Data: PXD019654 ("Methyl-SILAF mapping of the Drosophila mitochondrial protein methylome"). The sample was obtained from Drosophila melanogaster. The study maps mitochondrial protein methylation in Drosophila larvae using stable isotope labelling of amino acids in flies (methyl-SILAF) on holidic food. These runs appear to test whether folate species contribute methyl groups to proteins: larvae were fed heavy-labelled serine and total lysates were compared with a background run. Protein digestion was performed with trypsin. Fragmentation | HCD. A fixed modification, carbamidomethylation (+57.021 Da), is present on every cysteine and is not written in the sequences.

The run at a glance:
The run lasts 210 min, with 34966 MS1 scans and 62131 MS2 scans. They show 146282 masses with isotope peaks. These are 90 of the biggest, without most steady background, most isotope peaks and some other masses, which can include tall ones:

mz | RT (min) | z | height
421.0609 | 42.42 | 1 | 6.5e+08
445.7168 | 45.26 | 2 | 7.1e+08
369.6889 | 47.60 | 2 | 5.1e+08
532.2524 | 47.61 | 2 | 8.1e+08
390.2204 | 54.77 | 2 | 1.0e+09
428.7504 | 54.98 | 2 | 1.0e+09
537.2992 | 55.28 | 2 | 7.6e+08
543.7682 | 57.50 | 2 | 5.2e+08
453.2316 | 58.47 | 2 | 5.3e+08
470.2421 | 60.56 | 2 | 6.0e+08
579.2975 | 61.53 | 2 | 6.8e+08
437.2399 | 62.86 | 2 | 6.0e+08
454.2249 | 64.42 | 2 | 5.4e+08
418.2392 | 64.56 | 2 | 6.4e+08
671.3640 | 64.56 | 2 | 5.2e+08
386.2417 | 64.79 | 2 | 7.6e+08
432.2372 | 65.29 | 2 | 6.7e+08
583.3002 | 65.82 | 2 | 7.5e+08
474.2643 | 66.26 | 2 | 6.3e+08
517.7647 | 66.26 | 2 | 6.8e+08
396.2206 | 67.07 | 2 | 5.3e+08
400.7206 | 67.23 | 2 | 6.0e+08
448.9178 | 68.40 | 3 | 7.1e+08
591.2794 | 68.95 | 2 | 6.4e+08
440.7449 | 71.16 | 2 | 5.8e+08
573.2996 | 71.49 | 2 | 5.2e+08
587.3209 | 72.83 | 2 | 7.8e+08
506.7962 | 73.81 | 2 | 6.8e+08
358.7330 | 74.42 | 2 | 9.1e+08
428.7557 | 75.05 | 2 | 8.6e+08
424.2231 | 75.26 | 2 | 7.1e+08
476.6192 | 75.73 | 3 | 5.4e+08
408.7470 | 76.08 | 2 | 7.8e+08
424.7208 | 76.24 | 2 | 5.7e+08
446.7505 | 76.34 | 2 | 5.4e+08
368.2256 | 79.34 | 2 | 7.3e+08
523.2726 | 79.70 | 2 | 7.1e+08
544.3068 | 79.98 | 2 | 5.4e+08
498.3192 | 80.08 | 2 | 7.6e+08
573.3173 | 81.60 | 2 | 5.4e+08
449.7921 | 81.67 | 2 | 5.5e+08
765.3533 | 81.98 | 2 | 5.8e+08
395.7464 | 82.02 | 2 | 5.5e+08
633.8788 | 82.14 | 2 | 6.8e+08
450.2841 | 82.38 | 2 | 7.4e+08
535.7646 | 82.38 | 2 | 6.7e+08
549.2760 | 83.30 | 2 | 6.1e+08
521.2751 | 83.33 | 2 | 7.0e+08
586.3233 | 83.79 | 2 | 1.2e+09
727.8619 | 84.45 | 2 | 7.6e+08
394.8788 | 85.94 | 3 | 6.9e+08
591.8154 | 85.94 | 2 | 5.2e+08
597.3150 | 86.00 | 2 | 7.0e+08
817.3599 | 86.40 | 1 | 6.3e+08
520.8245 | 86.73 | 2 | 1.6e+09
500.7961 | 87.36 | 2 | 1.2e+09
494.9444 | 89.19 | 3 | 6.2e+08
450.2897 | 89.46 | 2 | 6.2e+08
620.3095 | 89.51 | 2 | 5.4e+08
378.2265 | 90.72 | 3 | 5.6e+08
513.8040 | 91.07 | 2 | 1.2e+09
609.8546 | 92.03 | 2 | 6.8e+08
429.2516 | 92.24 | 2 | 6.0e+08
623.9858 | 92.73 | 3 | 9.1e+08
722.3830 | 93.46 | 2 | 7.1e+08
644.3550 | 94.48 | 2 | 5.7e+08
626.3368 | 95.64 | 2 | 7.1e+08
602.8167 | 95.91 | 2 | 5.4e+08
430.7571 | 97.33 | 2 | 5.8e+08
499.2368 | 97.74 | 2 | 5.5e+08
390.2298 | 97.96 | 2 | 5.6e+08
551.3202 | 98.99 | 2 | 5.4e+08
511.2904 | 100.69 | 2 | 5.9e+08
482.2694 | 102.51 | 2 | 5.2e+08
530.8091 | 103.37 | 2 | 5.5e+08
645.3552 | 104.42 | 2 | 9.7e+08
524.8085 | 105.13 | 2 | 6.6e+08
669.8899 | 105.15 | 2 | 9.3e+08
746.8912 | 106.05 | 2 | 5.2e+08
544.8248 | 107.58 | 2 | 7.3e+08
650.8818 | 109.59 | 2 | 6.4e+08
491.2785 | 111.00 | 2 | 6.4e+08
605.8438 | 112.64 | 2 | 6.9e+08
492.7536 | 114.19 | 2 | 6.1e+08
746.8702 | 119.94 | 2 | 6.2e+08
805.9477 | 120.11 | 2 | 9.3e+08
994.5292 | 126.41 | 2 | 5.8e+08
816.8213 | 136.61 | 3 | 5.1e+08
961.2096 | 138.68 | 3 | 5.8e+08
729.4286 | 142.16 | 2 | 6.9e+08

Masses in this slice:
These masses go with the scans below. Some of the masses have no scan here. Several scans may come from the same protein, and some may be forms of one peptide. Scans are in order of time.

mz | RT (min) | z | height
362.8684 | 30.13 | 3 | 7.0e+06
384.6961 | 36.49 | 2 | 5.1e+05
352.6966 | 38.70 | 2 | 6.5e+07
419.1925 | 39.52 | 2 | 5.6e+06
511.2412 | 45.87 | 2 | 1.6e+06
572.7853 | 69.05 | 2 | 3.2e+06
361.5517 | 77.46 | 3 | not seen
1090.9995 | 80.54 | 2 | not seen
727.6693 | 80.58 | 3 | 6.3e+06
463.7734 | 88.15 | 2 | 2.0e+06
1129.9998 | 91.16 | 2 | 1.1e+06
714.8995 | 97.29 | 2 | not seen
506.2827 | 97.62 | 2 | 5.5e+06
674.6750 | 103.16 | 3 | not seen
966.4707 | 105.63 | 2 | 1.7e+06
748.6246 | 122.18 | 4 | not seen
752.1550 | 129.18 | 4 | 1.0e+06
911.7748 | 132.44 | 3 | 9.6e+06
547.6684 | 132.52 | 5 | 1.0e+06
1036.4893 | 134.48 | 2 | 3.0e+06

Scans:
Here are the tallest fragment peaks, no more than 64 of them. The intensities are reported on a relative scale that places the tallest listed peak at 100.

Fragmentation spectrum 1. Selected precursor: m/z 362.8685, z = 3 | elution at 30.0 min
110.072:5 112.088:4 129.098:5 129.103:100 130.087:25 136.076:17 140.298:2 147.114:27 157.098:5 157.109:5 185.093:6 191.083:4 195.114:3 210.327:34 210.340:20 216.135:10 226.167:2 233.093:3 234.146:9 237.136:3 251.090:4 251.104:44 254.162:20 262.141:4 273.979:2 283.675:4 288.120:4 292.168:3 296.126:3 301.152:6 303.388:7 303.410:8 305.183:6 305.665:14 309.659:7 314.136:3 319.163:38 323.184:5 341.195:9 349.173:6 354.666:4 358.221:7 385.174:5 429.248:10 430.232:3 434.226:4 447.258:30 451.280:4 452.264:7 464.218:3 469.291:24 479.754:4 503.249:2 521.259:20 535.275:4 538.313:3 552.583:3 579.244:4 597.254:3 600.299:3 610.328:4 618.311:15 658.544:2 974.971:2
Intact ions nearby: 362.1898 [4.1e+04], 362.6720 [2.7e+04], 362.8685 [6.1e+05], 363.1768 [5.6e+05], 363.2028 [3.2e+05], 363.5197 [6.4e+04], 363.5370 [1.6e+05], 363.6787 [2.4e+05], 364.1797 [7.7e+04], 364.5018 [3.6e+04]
Peak labels: {"147.114": "y1", "234.146": "y2", "305.183": "y3", "434.226": "y4", "521.259": "y5", "618.311": "y6", "309.659": "y6(2+)", "254.162": "b2", "341.195": "b3", "469.291": "b4", "283.675": "b5(2+)", "129.103": "y1-18", "130.087": "y1-17", "216.135": "y2-18", "503.249": "y5-18", "600.299": "y6-18", "237.136": "b2-17", "323.184": "b3-18", "451.280": "b4-18", "452.264": "b4-17", "226.167": "a2", "288.120": "internal-SEA", "296.126": "internal-PSE-18", "314.136": "internal-PSE", "385.174": "internal-PSEA", "112.088": "immonium R-17"}
Possible sequences:
- RPSKPSEASK (prob. 75%)

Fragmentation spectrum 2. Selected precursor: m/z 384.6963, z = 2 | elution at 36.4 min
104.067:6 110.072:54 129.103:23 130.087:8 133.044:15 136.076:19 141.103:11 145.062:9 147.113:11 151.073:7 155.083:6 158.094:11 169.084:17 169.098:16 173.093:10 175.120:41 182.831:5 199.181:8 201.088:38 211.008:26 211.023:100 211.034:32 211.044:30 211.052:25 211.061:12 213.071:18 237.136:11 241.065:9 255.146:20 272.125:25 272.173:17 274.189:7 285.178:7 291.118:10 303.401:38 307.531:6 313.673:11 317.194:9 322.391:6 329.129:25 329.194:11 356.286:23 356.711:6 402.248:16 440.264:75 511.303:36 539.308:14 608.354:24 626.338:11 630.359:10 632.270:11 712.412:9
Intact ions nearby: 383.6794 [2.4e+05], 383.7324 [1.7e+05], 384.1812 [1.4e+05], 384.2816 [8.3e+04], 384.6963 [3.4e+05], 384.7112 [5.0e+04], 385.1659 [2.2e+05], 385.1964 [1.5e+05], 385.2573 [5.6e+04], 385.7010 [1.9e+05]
Peak labels: {"175.120": "y1", "272.173": "y2", "440.264": "y4", "511.303": "y5", "608.354": "y6", "329.129": "b3", "158.094": "y1-17", "255.146": "y2-17", "133.044": "a1"}
Possible sequences:
- CPAPAPR (prob. 99%)

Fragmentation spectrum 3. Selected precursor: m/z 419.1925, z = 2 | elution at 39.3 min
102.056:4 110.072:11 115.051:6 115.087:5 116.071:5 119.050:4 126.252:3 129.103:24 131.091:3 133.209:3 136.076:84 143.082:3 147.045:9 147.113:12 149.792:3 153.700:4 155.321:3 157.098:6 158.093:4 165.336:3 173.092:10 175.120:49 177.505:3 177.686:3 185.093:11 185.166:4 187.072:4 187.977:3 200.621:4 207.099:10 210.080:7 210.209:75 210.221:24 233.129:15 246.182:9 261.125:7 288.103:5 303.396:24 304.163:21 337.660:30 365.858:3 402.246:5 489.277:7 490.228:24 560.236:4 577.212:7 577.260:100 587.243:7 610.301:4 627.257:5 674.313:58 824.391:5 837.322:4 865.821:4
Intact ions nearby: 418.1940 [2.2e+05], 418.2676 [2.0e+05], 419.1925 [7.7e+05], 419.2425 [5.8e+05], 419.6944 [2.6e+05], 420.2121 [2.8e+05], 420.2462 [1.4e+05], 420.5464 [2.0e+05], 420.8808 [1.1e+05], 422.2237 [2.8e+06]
Peak labels: {"175.120": "y1", "304.163": "y2", "490.228": "y4", "577.260": "y5", "674.313": "y6", "337.660": "y6(2+)", "261.125": "b2", "158.093": "y1-17", "560.236": "y5-17", "233.129": "a2", "157.098": "internal-PS-28", "185.093": "internal-PS", "187.072": "internal-GE", "102.056": "immonium E", "136.076": "immonium Y"}
Possible sequences:
- YPSGEER (prob. 98%)

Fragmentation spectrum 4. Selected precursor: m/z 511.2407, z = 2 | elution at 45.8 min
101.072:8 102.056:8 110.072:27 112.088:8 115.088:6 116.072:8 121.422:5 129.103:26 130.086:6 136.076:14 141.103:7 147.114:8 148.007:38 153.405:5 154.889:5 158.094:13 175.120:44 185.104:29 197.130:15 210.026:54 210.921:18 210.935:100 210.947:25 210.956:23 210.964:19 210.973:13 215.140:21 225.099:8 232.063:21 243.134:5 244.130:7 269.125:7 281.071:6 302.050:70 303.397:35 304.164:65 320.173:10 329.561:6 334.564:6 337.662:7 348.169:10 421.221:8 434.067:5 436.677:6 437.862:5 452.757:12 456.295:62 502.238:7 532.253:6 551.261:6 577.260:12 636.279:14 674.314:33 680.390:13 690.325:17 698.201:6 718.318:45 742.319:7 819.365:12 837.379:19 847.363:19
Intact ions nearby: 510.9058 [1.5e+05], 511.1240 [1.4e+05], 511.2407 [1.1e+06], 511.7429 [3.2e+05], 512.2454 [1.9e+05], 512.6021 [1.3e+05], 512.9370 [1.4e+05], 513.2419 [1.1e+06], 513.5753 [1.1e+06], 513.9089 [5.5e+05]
Against scan 3, this peptide measures about 184.10 Da heavier. Recurring here: scan 3's y1, y2, y5, y6 and y6(2+).
Peak labels: {"175.120": "y1", "304.164": "y2", "577.260": "y5", "674.314": "y6", "337.662": "y6(2+)", "837.379": "y7", "185.104": "b1", "348.169": "b2", "532.253": "b4", "718.318": "b6", "847.363": "b7", "158.094": "y1-17", "819.365": "y7-18", "320.173": "a2", "690.325": "a6", "502.238": "p-18(2+)", "102.056": "immonium E", "112.088": "immonium R-17", "136.076": "immonium Y"}
Possible sequences:
- (fo)-RYPSGEER (prob. 85%)

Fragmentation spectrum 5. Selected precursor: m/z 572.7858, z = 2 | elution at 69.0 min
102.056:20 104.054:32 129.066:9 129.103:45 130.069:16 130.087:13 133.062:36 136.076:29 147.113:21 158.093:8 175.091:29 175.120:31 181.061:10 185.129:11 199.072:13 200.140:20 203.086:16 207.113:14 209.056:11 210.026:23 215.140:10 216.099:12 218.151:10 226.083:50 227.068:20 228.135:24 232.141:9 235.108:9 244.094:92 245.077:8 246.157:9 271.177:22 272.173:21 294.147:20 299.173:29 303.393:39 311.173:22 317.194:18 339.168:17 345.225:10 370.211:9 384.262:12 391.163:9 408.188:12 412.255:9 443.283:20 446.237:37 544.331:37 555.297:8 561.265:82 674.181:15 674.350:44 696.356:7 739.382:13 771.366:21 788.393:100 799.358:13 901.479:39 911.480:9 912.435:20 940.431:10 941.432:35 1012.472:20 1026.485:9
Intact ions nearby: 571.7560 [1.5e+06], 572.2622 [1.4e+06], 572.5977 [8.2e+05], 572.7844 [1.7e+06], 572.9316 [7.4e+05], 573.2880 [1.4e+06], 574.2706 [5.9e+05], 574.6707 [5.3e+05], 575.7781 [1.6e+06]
Peak labels: {"175.120": "y1", "246.157": "y2", "317.194": "y3", "446.237": "y4", "561.265": "y5", "674.350": "y6", "788.393": "y7", "901.479": "y8", "244.094": "b2", "158.093": "y1-17", "771.366": "y7-17", "226.083": "b2-18", "227.068": "b2-17", "339.168": "b3-18", "102.056": "a1", "216.099": "a2", "200.140": "internal-NI-28", "228.135": "internal-NI", "245.077": "internal-DE"}
Possible sequences:
- ENINIDEAAR (prob. 99%)

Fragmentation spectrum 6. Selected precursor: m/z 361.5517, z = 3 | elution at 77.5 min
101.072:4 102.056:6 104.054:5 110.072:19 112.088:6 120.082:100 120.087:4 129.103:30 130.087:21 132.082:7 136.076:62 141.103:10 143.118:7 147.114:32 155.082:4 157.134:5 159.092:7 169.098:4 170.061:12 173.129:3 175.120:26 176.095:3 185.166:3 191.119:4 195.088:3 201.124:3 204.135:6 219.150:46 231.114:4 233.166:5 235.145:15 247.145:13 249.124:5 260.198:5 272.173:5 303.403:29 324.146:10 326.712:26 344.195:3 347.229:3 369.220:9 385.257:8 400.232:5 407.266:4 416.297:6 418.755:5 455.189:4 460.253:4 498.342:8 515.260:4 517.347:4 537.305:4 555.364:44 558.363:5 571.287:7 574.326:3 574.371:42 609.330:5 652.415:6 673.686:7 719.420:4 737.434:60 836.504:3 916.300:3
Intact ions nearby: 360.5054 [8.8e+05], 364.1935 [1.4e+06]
Peak labels: {"175.120": "y1", "416.297": "y3", "517.347": "y4", "574.371": "y5", "737.434": "y6", "369.220": "y6(2+)", "836.504": "y7", "418.755": "y7(2+)", "247.145": "b2", "719.420": "y6-18", "219.150": "a2", "112.088": "immonium R-17", "120.082": "immonium F", "136.076": "immonium Y"}
Possible sequences:
- VFVYGTLKR (prob. 99%)

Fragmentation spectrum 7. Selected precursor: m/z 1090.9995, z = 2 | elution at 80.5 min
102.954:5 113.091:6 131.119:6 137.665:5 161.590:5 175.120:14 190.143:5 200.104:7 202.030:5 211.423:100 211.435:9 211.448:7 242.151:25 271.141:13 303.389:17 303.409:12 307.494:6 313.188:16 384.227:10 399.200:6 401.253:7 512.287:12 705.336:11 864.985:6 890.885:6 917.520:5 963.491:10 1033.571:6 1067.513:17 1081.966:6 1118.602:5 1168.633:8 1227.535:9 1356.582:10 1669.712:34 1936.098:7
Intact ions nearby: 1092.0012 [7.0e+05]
Peak labels: {"175.120": "y1", "705.336": "y5", "1067.513": "y8", "1227.535": "y9", "1356.582": "y10", "1669.712": "y13", "242.151": "b2", "313.188": "b3", "384.227": "b4", "512.287": "b5", "890.885": "y14-17(2+)", "271.141": "internal-QAA", "399.200": "internal-QAAQ"}
Possible sequences:
- LQAAQPTDECPHQFGYYR (prob. 99%)

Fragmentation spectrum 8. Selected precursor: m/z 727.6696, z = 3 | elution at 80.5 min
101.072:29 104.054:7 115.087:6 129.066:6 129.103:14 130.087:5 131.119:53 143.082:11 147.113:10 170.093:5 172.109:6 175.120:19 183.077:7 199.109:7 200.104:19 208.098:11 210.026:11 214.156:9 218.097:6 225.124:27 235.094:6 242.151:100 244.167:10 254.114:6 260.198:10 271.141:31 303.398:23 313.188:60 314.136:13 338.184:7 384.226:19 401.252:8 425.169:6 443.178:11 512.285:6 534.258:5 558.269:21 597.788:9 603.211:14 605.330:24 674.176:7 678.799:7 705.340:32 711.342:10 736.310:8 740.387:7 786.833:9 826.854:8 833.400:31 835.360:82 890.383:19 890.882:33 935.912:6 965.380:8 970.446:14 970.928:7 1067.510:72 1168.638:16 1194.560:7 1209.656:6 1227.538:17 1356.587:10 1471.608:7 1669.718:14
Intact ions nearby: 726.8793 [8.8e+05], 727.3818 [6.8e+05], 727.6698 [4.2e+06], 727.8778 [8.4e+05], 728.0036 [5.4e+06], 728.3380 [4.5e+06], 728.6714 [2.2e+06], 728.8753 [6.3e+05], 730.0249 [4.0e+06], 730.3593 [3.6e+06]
The same neutral mass as scan 7, at another charge and at about the same time. Recurring here: that scan's b4, b5, y1, y5, y8, y9, y10 and y13.
Peak labels: {"175.120": "y1", "338.184": "y2", "558.269": "y4", "705.340": "y5", "833.400": "y6", "1067.510": "y8", "534.258": "y8(2+)", "1227.538": "y9", "1356.587": "y10", "678.799": "y10(2+)", "1471.608": "y11", "736.310": "y11(2+)", "786.833": "y12(2+)", "1669.718": "y13", "835.360": "y13(2+)", "242.151": "b2", "313.188": "b3", "384.226": "b4", "512.285": "b5", "826.854": "y13-17(2+)", "890.383": "y14-18(2+)", "890.882": "y14-17(2+)", "225.124": "b2-17", "214.156": "a2", "115.087": "internal-AA-28", "143.082": "internal-AA", "172.109": "internal-QA-28", "199.109": "internal-PT", "200.104": "internal-QA", "271.141": "internal-QAA", "314.136": "internal-PTD", "443.178": "internal-PTDE", "603.211": "internal-PTDEC", "101.072": "immonium Q"}
Possible sequences:
- LQAAQPTDECPHQFGYYR (prob. 99%)

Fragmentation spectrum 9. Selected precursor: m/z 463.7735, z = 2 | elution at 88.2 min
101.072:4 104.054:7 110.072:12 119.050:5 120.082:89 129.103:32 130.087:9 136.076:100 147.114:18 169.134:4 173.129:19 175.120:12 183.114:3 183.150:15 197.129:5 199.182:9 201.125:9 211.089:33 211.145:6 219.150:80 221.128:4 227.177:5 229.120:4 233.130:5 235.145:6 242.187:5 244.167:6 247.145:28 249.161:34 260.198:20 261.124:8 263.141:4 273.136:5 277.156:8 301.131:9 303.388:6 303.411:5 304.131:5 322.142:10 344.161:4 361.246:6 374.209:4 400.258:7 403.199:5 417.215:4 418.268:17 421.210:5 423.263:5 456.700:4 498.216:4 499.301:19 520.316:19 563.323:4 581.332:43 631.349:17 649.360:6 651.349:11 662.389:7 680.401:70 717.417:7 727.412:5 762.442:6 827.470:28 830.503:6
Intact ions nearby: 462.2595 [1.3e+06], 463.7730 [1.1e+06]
Against scan 6, this peptide measures about 156.10 Da lighter. Recurring here: that scan's b2. Shifted by that mass: that scan's y3 to 260.198 (y2 here), y4 to 361.246 (y3 here), y5 to 418.268 (y4 here), y6 to 581.332 (y5 here), y7 to 680.401 (y6 here).
Peak labels: {"147.114": "y1", "260.198": "y2", "361.246": "y3", "418.268": "y4", "581.332": "y5", "680.401": "y6", "827.470": "y7", "247.145": "b2", "129.103": "y1-18", "130.087": "y1-17", "242.187": "y2-18", "400.258": "y4-18", "201.125": "y4-17(2+)", "563.323": "y5-18", "662.389": "y6-18", "219.150": "a2", "235.145": "internal-VY-28", "263.141": "internal-VY", "304.131": "internal-YGT-18", "322.142": "internal-YGT", "421.210": "internal-VYGT", "120.082": "immonium F", "136.076": "immonium Y"}
Possible sequences:
- VFVYGTLK (prob. 99%)

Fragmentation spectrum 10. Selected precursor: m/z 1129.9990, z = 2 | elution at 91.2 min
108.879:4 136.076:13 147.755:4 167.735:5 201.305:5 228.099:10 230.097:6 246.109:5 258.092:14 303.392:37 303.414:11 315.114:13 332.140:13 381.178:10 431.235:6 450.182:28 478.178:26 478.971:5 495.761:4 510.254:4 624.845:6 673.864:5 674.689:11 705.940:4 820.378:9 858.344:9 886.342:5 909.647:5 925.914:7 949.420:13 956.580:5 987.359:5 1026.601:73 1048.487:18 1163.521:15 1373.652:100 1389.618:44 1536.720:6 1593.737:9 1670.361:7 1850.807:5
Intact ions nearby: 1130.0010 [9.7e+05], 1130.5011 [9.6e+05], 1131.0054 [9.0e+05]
Peak labels: {"431.235": "y4", "820.378": "y7", "949.420": "y8", "1048.487": "y9", "1163.521": "y10", "1373.652": "y12", "1536.720": "y13", "1593.737": "y14", "1850.807": "y16", "925.914": "y16(2+)", "246.109": "b3", "886.342": "b8", "228.099": "b3-18", "858.344": "a8", "315.114": "internal-PCG", "478.178": "internal-GYPC", "136.076": "immonium Y"}
Possible sequences:
- STGYPCGYPIDVECTQGQAR (prob. 99%)

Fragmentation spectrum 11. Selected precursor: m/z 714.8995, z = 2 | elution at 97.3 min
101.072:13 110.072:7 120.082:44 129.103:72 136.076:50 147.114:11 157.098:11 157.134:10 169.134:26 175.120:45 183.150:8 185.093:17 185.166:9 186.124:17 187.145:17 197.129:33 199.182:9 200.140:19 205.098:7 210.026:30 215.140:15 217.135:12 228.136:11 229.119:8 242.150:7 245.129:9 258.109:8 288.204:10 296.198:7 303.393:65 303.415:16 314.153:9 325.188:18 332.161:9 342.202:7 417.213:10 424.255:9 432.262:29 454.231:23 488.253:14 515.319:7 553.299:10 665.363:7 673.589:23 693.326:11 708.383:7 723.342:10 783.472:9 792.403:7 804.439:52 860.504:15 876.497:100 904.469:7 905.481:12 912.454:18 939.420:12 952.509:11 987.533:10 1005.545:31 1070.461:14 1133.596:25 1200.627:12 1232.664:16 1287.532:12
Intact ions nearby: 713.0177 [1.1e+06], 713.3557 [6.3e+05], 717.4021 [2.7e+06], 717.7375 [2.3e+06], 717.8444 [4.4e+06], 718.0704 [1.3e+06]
Peak labels: {"175.120": "y1", "288.204": "y2", "876.497": "y8", "1005.545": "y9", "1133.596": "y10", "1232.664": "y11", "665.363": "y12(2+)", "197.129": "b2", "296.198": "b3", "424.255": "b4", "553.299": "b5", "987.533": "y9-18", "169.134": "a2", "242.150": "internal-GAI", "325.188": "internal-PVQ", "454.231": "internal-PVQE", "101.072": "immonium Q", "136.076": "immonium Y"}
Possible sequences:
- VPVQEPGAISYLR (prob. 99%)

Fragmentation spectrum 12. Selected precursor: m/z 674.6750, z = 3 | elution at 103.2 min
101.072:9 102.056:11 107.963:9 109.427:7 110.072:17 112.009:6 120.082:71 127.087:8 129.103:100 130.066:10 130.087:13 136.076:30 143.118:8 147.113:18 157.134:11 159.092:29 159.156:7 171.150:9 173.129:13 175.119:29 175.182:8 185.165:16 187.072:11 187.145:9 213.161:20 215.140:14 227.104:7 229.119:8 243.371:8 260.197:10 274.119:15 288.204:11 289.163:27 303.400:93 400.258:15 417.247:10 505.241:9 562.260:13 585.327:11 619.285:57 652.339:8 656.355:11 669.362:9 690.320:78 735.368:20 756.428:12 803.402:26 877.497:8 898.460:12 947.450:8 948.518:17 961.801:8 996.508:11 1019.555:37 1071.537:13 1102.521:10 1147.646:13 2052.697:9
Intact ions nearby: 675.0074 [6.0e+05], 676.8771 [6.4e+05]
Peak labels: {"175.119": "y1", "289.163": "y2", "505.241": "y4", "562.260": "y5", "619.285": "y6", "690.320": "y7", "803.402": "y8", "585.327": "b6", "1071.537": "b11", "996.508": "b10-18", "143.118": "a2", "101.072": "immonium Q", "102.056": "immonium E", "120.082": "immonium F"}
Possible sequences:
- LGSEVVATEQGFIAGGTDNR isolated at M+1 (prob. 90%)

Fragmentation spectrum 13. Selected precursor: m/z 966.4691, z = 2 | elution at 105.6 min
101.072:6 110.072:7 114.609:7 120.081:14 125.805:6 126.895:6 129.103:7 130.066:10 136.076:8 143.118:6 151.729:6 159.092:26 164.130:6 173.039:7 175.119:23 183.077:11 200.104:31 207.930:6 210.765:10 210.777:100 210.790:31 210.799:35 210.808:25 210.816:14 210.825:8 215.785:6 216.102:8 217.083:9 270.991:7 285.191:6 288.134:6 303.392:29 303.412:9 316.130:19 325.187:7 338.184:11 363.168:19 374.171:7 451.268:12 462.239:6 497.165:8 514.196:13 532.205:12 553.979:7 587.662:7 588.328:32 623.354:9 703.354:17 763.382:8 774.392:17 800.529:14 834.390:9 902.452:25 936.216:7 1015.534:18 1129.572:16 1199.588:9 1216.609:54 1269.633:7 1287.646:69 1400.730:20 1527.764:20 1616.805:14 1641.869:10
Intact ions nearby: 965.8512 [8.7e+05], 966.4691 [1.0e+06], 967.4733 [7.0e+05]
Peak labels: {"175.119": "y1", "338.184": "y2", "451.268": "y3", "588.328": "y4", "703.354": "y5", "774.392": "y6", "902.452": "y7", "1015.534": "y8", "1129.572": "y9", "1216.609": "y10", "1287.646": "y11", "1400.730": "y12", "1616.805": "y14", "316.130": "b2", "532.205": "b4", "1199.588": "y10-17", "1269.633": "y11-18", "514.196": "b4-18", "288.134": "a2", "200.104": "internal-QA", "217.083": "internal-ES", "101.072": "immonium Q", "110.072": "immonium H", "136.076": "immonium Y", "159.092": "immonium W"}
Possible sequences:
- WESEIASNLQADHLYR (prob. 99%)

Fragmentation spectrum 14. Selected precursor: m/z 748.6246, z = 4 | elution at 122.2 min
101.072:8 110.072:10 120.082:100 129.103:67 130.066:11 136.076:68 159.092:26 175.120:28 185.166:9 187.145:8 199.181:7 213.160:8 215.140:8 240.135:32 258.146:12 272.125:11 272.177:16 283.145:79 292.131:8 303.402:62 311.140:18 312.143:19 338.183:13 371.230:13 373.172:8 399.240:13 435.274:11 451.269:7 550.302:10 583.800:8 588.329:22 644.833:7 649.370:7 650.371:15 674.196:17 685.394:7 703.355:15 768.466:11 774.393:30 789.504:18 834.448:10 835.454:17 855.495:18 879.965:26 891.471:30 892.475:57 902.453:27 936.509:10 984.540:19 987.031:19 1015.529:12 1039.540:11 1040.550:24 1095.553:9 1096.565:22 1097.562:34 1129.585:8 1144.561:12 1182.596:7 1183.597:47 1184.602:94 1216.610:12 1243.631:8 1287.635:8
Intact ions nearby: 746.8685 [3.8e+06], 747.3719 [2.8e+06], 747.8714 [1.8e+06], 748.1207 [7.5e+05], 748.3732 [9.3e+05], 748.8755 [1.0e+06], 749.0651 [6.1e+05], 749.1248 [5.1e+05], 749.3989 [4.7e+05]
Peak labels: {"175.120": "y1", "338.183": "y2", "451.269": "y3", "588.329": "y4", "703.355": "y5", "774.393": "y6", "902.453": "y7", "1015.529": "y8", "1129.585": "y9", "1216.610": "y10", "258.146": "b2", "371.230": "b3", "240.135": "b2-18", "101.072": "immonium Q", "110.072": "immonium H", "136.076": "immonium Y", "159.092": "immonium W"}
Possible sequences:
- EKLLCNGDKWESEIASNLQADHLYR isolated at M+2 (prob. 90%)
- EKLLCN(deam)GDKWESEIASNLQADHLYR isolated at M+1 (prob. 5%)

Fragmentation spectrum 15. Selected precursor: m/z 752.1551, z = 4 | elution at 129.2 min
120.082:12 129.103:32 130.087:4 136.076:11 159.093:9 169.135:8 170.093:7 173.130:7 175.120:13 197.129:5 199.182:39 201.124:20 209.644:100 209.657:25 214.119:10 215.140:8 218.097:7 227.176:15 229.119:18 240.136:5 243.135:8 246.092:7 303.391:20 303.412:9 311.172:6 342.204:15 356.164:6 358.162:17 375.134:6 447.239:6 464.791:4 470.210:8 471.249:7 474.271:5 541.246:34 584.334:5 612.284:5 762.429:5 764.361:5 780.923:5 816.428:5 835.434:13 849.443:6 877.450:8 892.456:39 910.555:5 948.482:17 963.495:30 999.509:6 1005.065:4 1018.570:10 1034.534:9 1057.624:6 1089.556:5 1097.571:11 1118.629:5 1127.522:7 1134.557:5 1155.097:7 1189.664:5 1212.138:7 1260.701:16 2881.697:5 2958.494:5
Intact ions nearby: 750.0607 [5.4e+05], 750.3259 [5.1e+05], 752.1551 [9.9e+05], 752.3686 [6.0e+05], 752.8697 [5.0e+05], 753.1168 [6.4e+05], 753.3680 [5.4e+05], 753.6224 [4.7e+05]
Peak labels: none made
Possible sequences: unknown

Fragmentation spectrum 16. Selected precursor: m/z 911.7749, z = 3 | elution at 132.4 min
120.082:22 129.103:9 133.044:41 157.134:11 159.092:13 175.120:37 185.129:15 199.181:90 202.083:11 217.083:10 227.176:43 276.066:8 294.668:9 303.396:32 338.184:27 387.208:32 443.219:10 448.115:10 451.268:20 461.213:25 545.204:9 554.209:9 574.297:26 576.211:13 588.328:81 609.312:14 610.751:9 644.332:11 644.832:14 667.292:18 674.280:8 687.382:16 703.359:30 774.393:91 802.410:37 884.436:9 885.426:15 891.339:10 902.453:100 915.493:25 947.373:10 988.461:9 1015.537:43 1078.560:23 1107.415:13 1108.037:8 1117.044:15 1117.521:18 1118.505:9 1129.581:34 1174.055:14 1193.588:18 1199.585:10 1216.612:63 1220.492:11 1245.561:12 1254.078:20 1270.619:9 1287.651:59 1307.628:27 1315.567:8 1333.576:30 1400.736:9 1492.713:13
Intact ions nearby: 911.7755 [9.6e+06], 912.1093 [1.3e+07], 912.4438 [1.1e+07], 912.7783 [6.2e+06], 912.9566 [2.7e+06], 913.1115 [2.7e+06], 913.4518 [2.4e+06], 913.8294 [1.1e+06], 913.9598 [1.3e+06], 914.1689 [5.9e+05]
Relative to scan 13, this peptide measures about 801.38 Da heavier. Shared peaks include scan 13's y5, y6, y7, y8, y9, y10, y11 and y12. Moved by the same mass: scan 13's b4 to 1333.576 (b11 here).
Peak labels: {"175.120": "y1", "338.184": "y2", "451.268": "y3", "588.328": "y4", "294.668": "y4(2+)", "703.359": "y5", "774.393": "y6", "902.453": "y7", "1015.537": "y8", "1129.581": "y9", "1216.612": "y10", "1287.651": "y11", "644.332": "y11(2+)", "1400.736": "y12", "1174.055": "y20(2+)", "1254.078": "y21(2+)", "227.176": "b2", "387.208": "b3", "674.280": "b6", "988.461": "b8", "1333.576": "b11", "667.292": "b11(2+)", "884.436": "y7-18", "885.426": "y7-17", "443.219": "y7-17(2+)", "1199.585": "y10-17", "1270.619": "y11-17", "1108.037": "y19-17(2+)", "1245.561": "y21-17(2+)", "1315.567": "b11-18", "199.181": "a2", "157.134": "internal-IA-28", "185.129": "internal-IA", "202.083": "internal-SN", "217.083": "internal-ES", "276.066": "internal-CN(deam)", "448.115": "internal-CN(deam)GD", "133.044": "immonium C(cam)", "159.092": "immonium W", "644.832": "y11(2+) isotope"}
Possible sequences:
- LLCN(deam)GDKWESEIASNLQADHLYR (prob. 65%)

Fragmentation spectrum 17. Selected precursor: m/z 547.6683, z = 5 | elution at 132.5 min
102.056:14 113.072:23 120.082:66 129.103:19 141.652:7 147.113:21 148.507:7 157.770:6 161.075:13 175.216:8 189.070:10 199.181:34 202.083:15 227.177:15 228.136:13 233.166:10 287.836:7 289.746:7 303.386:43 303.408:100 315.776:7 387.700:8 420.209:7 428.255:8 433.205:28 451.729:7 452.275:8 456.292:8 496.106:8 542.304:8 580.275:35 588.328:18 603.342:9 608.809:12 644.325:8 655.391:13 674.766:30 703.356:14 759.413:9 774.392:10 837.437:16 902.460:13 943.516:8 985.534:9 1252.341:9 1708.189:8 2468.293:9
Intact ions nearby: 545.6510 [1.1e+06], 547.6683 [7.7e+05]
Peak labels: {"588.328": "y4", "703.356": "y5", "774.392": "y6", "387.700": "y6(2+)", "902.460": "y7", "451.729": "y7(2+)", "608.809": "y10(2+)", "644.325": "y11(2+)", "227.177": "b2", "199.181": "a2", "102.056": "immonium E"}
Possible sequences:
- LLCN(deam)GDKWESEIASNLQADHLYR isolated at M+1 (prob. 90%)

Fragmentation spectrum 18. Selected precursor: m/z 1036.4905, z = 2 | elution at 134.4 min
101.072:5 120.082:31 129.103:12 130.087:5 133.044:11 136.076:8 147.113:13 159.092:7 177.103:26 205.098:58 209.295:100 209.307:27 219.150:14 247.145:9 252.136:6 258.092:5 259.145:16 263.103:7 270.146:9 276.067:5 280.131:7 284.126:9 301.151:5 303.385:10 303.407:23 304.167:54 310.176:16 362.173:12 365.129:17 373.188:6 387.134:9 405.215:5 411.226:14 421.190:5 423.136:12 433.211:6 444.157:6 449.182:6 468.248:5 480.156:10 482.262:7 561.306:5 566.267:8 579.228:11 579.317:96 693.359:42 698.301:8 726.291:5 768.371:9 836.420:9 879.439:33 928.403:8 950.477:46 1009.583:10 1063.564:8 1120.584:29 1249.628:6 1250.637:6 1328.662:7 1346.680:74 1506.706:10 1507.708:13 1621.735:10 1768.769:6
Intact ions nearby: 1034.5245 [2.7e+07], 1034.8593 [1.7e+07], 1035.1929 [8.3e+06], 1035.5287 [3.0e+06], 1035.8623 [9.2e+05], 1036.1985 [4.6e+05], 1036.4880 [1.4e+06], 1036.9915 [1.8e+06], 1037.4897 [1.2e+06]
Peak labels: {"147.113": "y1", "310.176": "y2", "411.226": "y3", "482.262": "y4", "579.317": "y5", "693.359": "y6", "879.439": "y7", "950.477": "y8", "1063.564": "y9", "1120.584": "y10", "1249.628": "y11", "1346.680": "y12", "1506.706": "y13", "1621.735": "y14", "205.098": "b2", "304.167": "b3", "566.267": "b5", "726.291": "b6", "129.103": "y1-18", "130.087": "y1-17", "561.306": "y5-18", "1328.662": "y12-18", "177.103": "a2", "698.301": "a6", "219.150": "internal-FV-28", "247.145": "internal-FV", "252.136": "internal-PAT-18", "258.092": "internal-CP", "263.103": "internal-FD", "270.146": "internal-PAT", "276.067": "internal-DC", "284.126": "internal-PEG", "362.173": "internal-VFD", "387.134": "internal-CPE", "423.136": "internal-FDC", "433.211": "internal-PATY", "444.157": "internal-CPEG", "468.248": "internal-PEGLA", "120.082": "immonium F", "133.044": "immonium C(cam)", "136.076": "immonium Y", "159.092": "immonium W", "1250.637": "y11 isotope", "1507.708": "y13 isotope"}
Possible sequences:
- GFVFDCPEGLAWNPATYK (prob. 99%)

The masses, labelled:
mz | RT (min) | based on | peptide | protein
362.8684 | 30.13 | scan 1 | RPSKPSEASK (uncertain) | -
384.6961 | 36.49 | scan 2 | CPAPAPR | obst-E
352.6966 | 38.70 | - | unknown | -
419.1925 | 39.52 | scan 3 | YPSGEER | ND-23
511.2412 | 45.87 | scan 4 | (fo)-RYPSGEER | ND-23
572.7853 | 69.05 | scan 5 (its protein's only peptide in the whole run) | ENINIDEAAR | Rab32 (rests on one peptide)
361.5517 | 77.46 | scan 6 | VFVYGTLKR | CG2811
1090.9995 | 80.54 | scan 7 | LQAAQPTDECPHQFGYYR | obst-E
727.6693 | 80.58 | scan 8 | LQAAQPTDECPHQFGYYR | obst-E
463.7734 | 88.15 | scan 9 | VFVYGTLK | CG2811
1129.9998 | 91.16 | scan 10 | STGYPCGYPIDVECTQGQAR | obst-E
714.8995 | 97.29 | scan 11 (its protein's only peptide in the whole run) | VPVQEPGAISYLR | Methionyl-tRNA formyltransferase, mitochondrial (B3DNM1) (rests on one peptide)
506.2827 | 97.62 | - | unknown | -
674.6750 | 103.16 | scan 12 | LGSEVVATEQGFIAGGTDNR isolated at M+1 | ND-75
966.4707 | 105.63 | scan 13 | WESEIASNLQADHLYR | ND-23
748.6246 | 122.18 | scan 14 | EKLLCNGDKWESEIASNLQADHLYR isolated at M+2 | ND-23
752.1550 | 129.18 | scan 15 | unknown | -
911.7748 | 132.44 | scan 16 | LLCN(deam)GDKWESEIASNLQADHLYR (uncertain) | ND-23, if the peptide is right
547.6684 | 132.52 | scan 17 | LLCN(deam)GDKWESEIASNLQADHLYR isolated at M+1 | ND-23
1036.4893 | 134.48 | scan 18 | GFVFDCPEGLAWNPATYK | obst-E

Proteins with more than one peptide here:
- Scans 2, 7, 8, 10 and 18: 4 peptides of Isoform A of Protein obstructor-E (obst-E, Q9VMM6-2). These scans cover residues 65-102, 120-137 and 157-163 of its 242 residues.
- Scans 3, 4, 13, 14 and 17: 5 peptides of NADH dehydrogenase (ubiquinone) 23 kDa subunit (ND-23, Q9VF27). These scans cover residues 110-117 and 193-217 of its 217 residues. Scan 16 may belong here too.
- Scans 6 and 9: 2 peptides of Putative gamma-glutamylcyclotransferase CG2811 (CG2811, Q9W0Y2). These scans cover residues 11-19 of its 157 residues.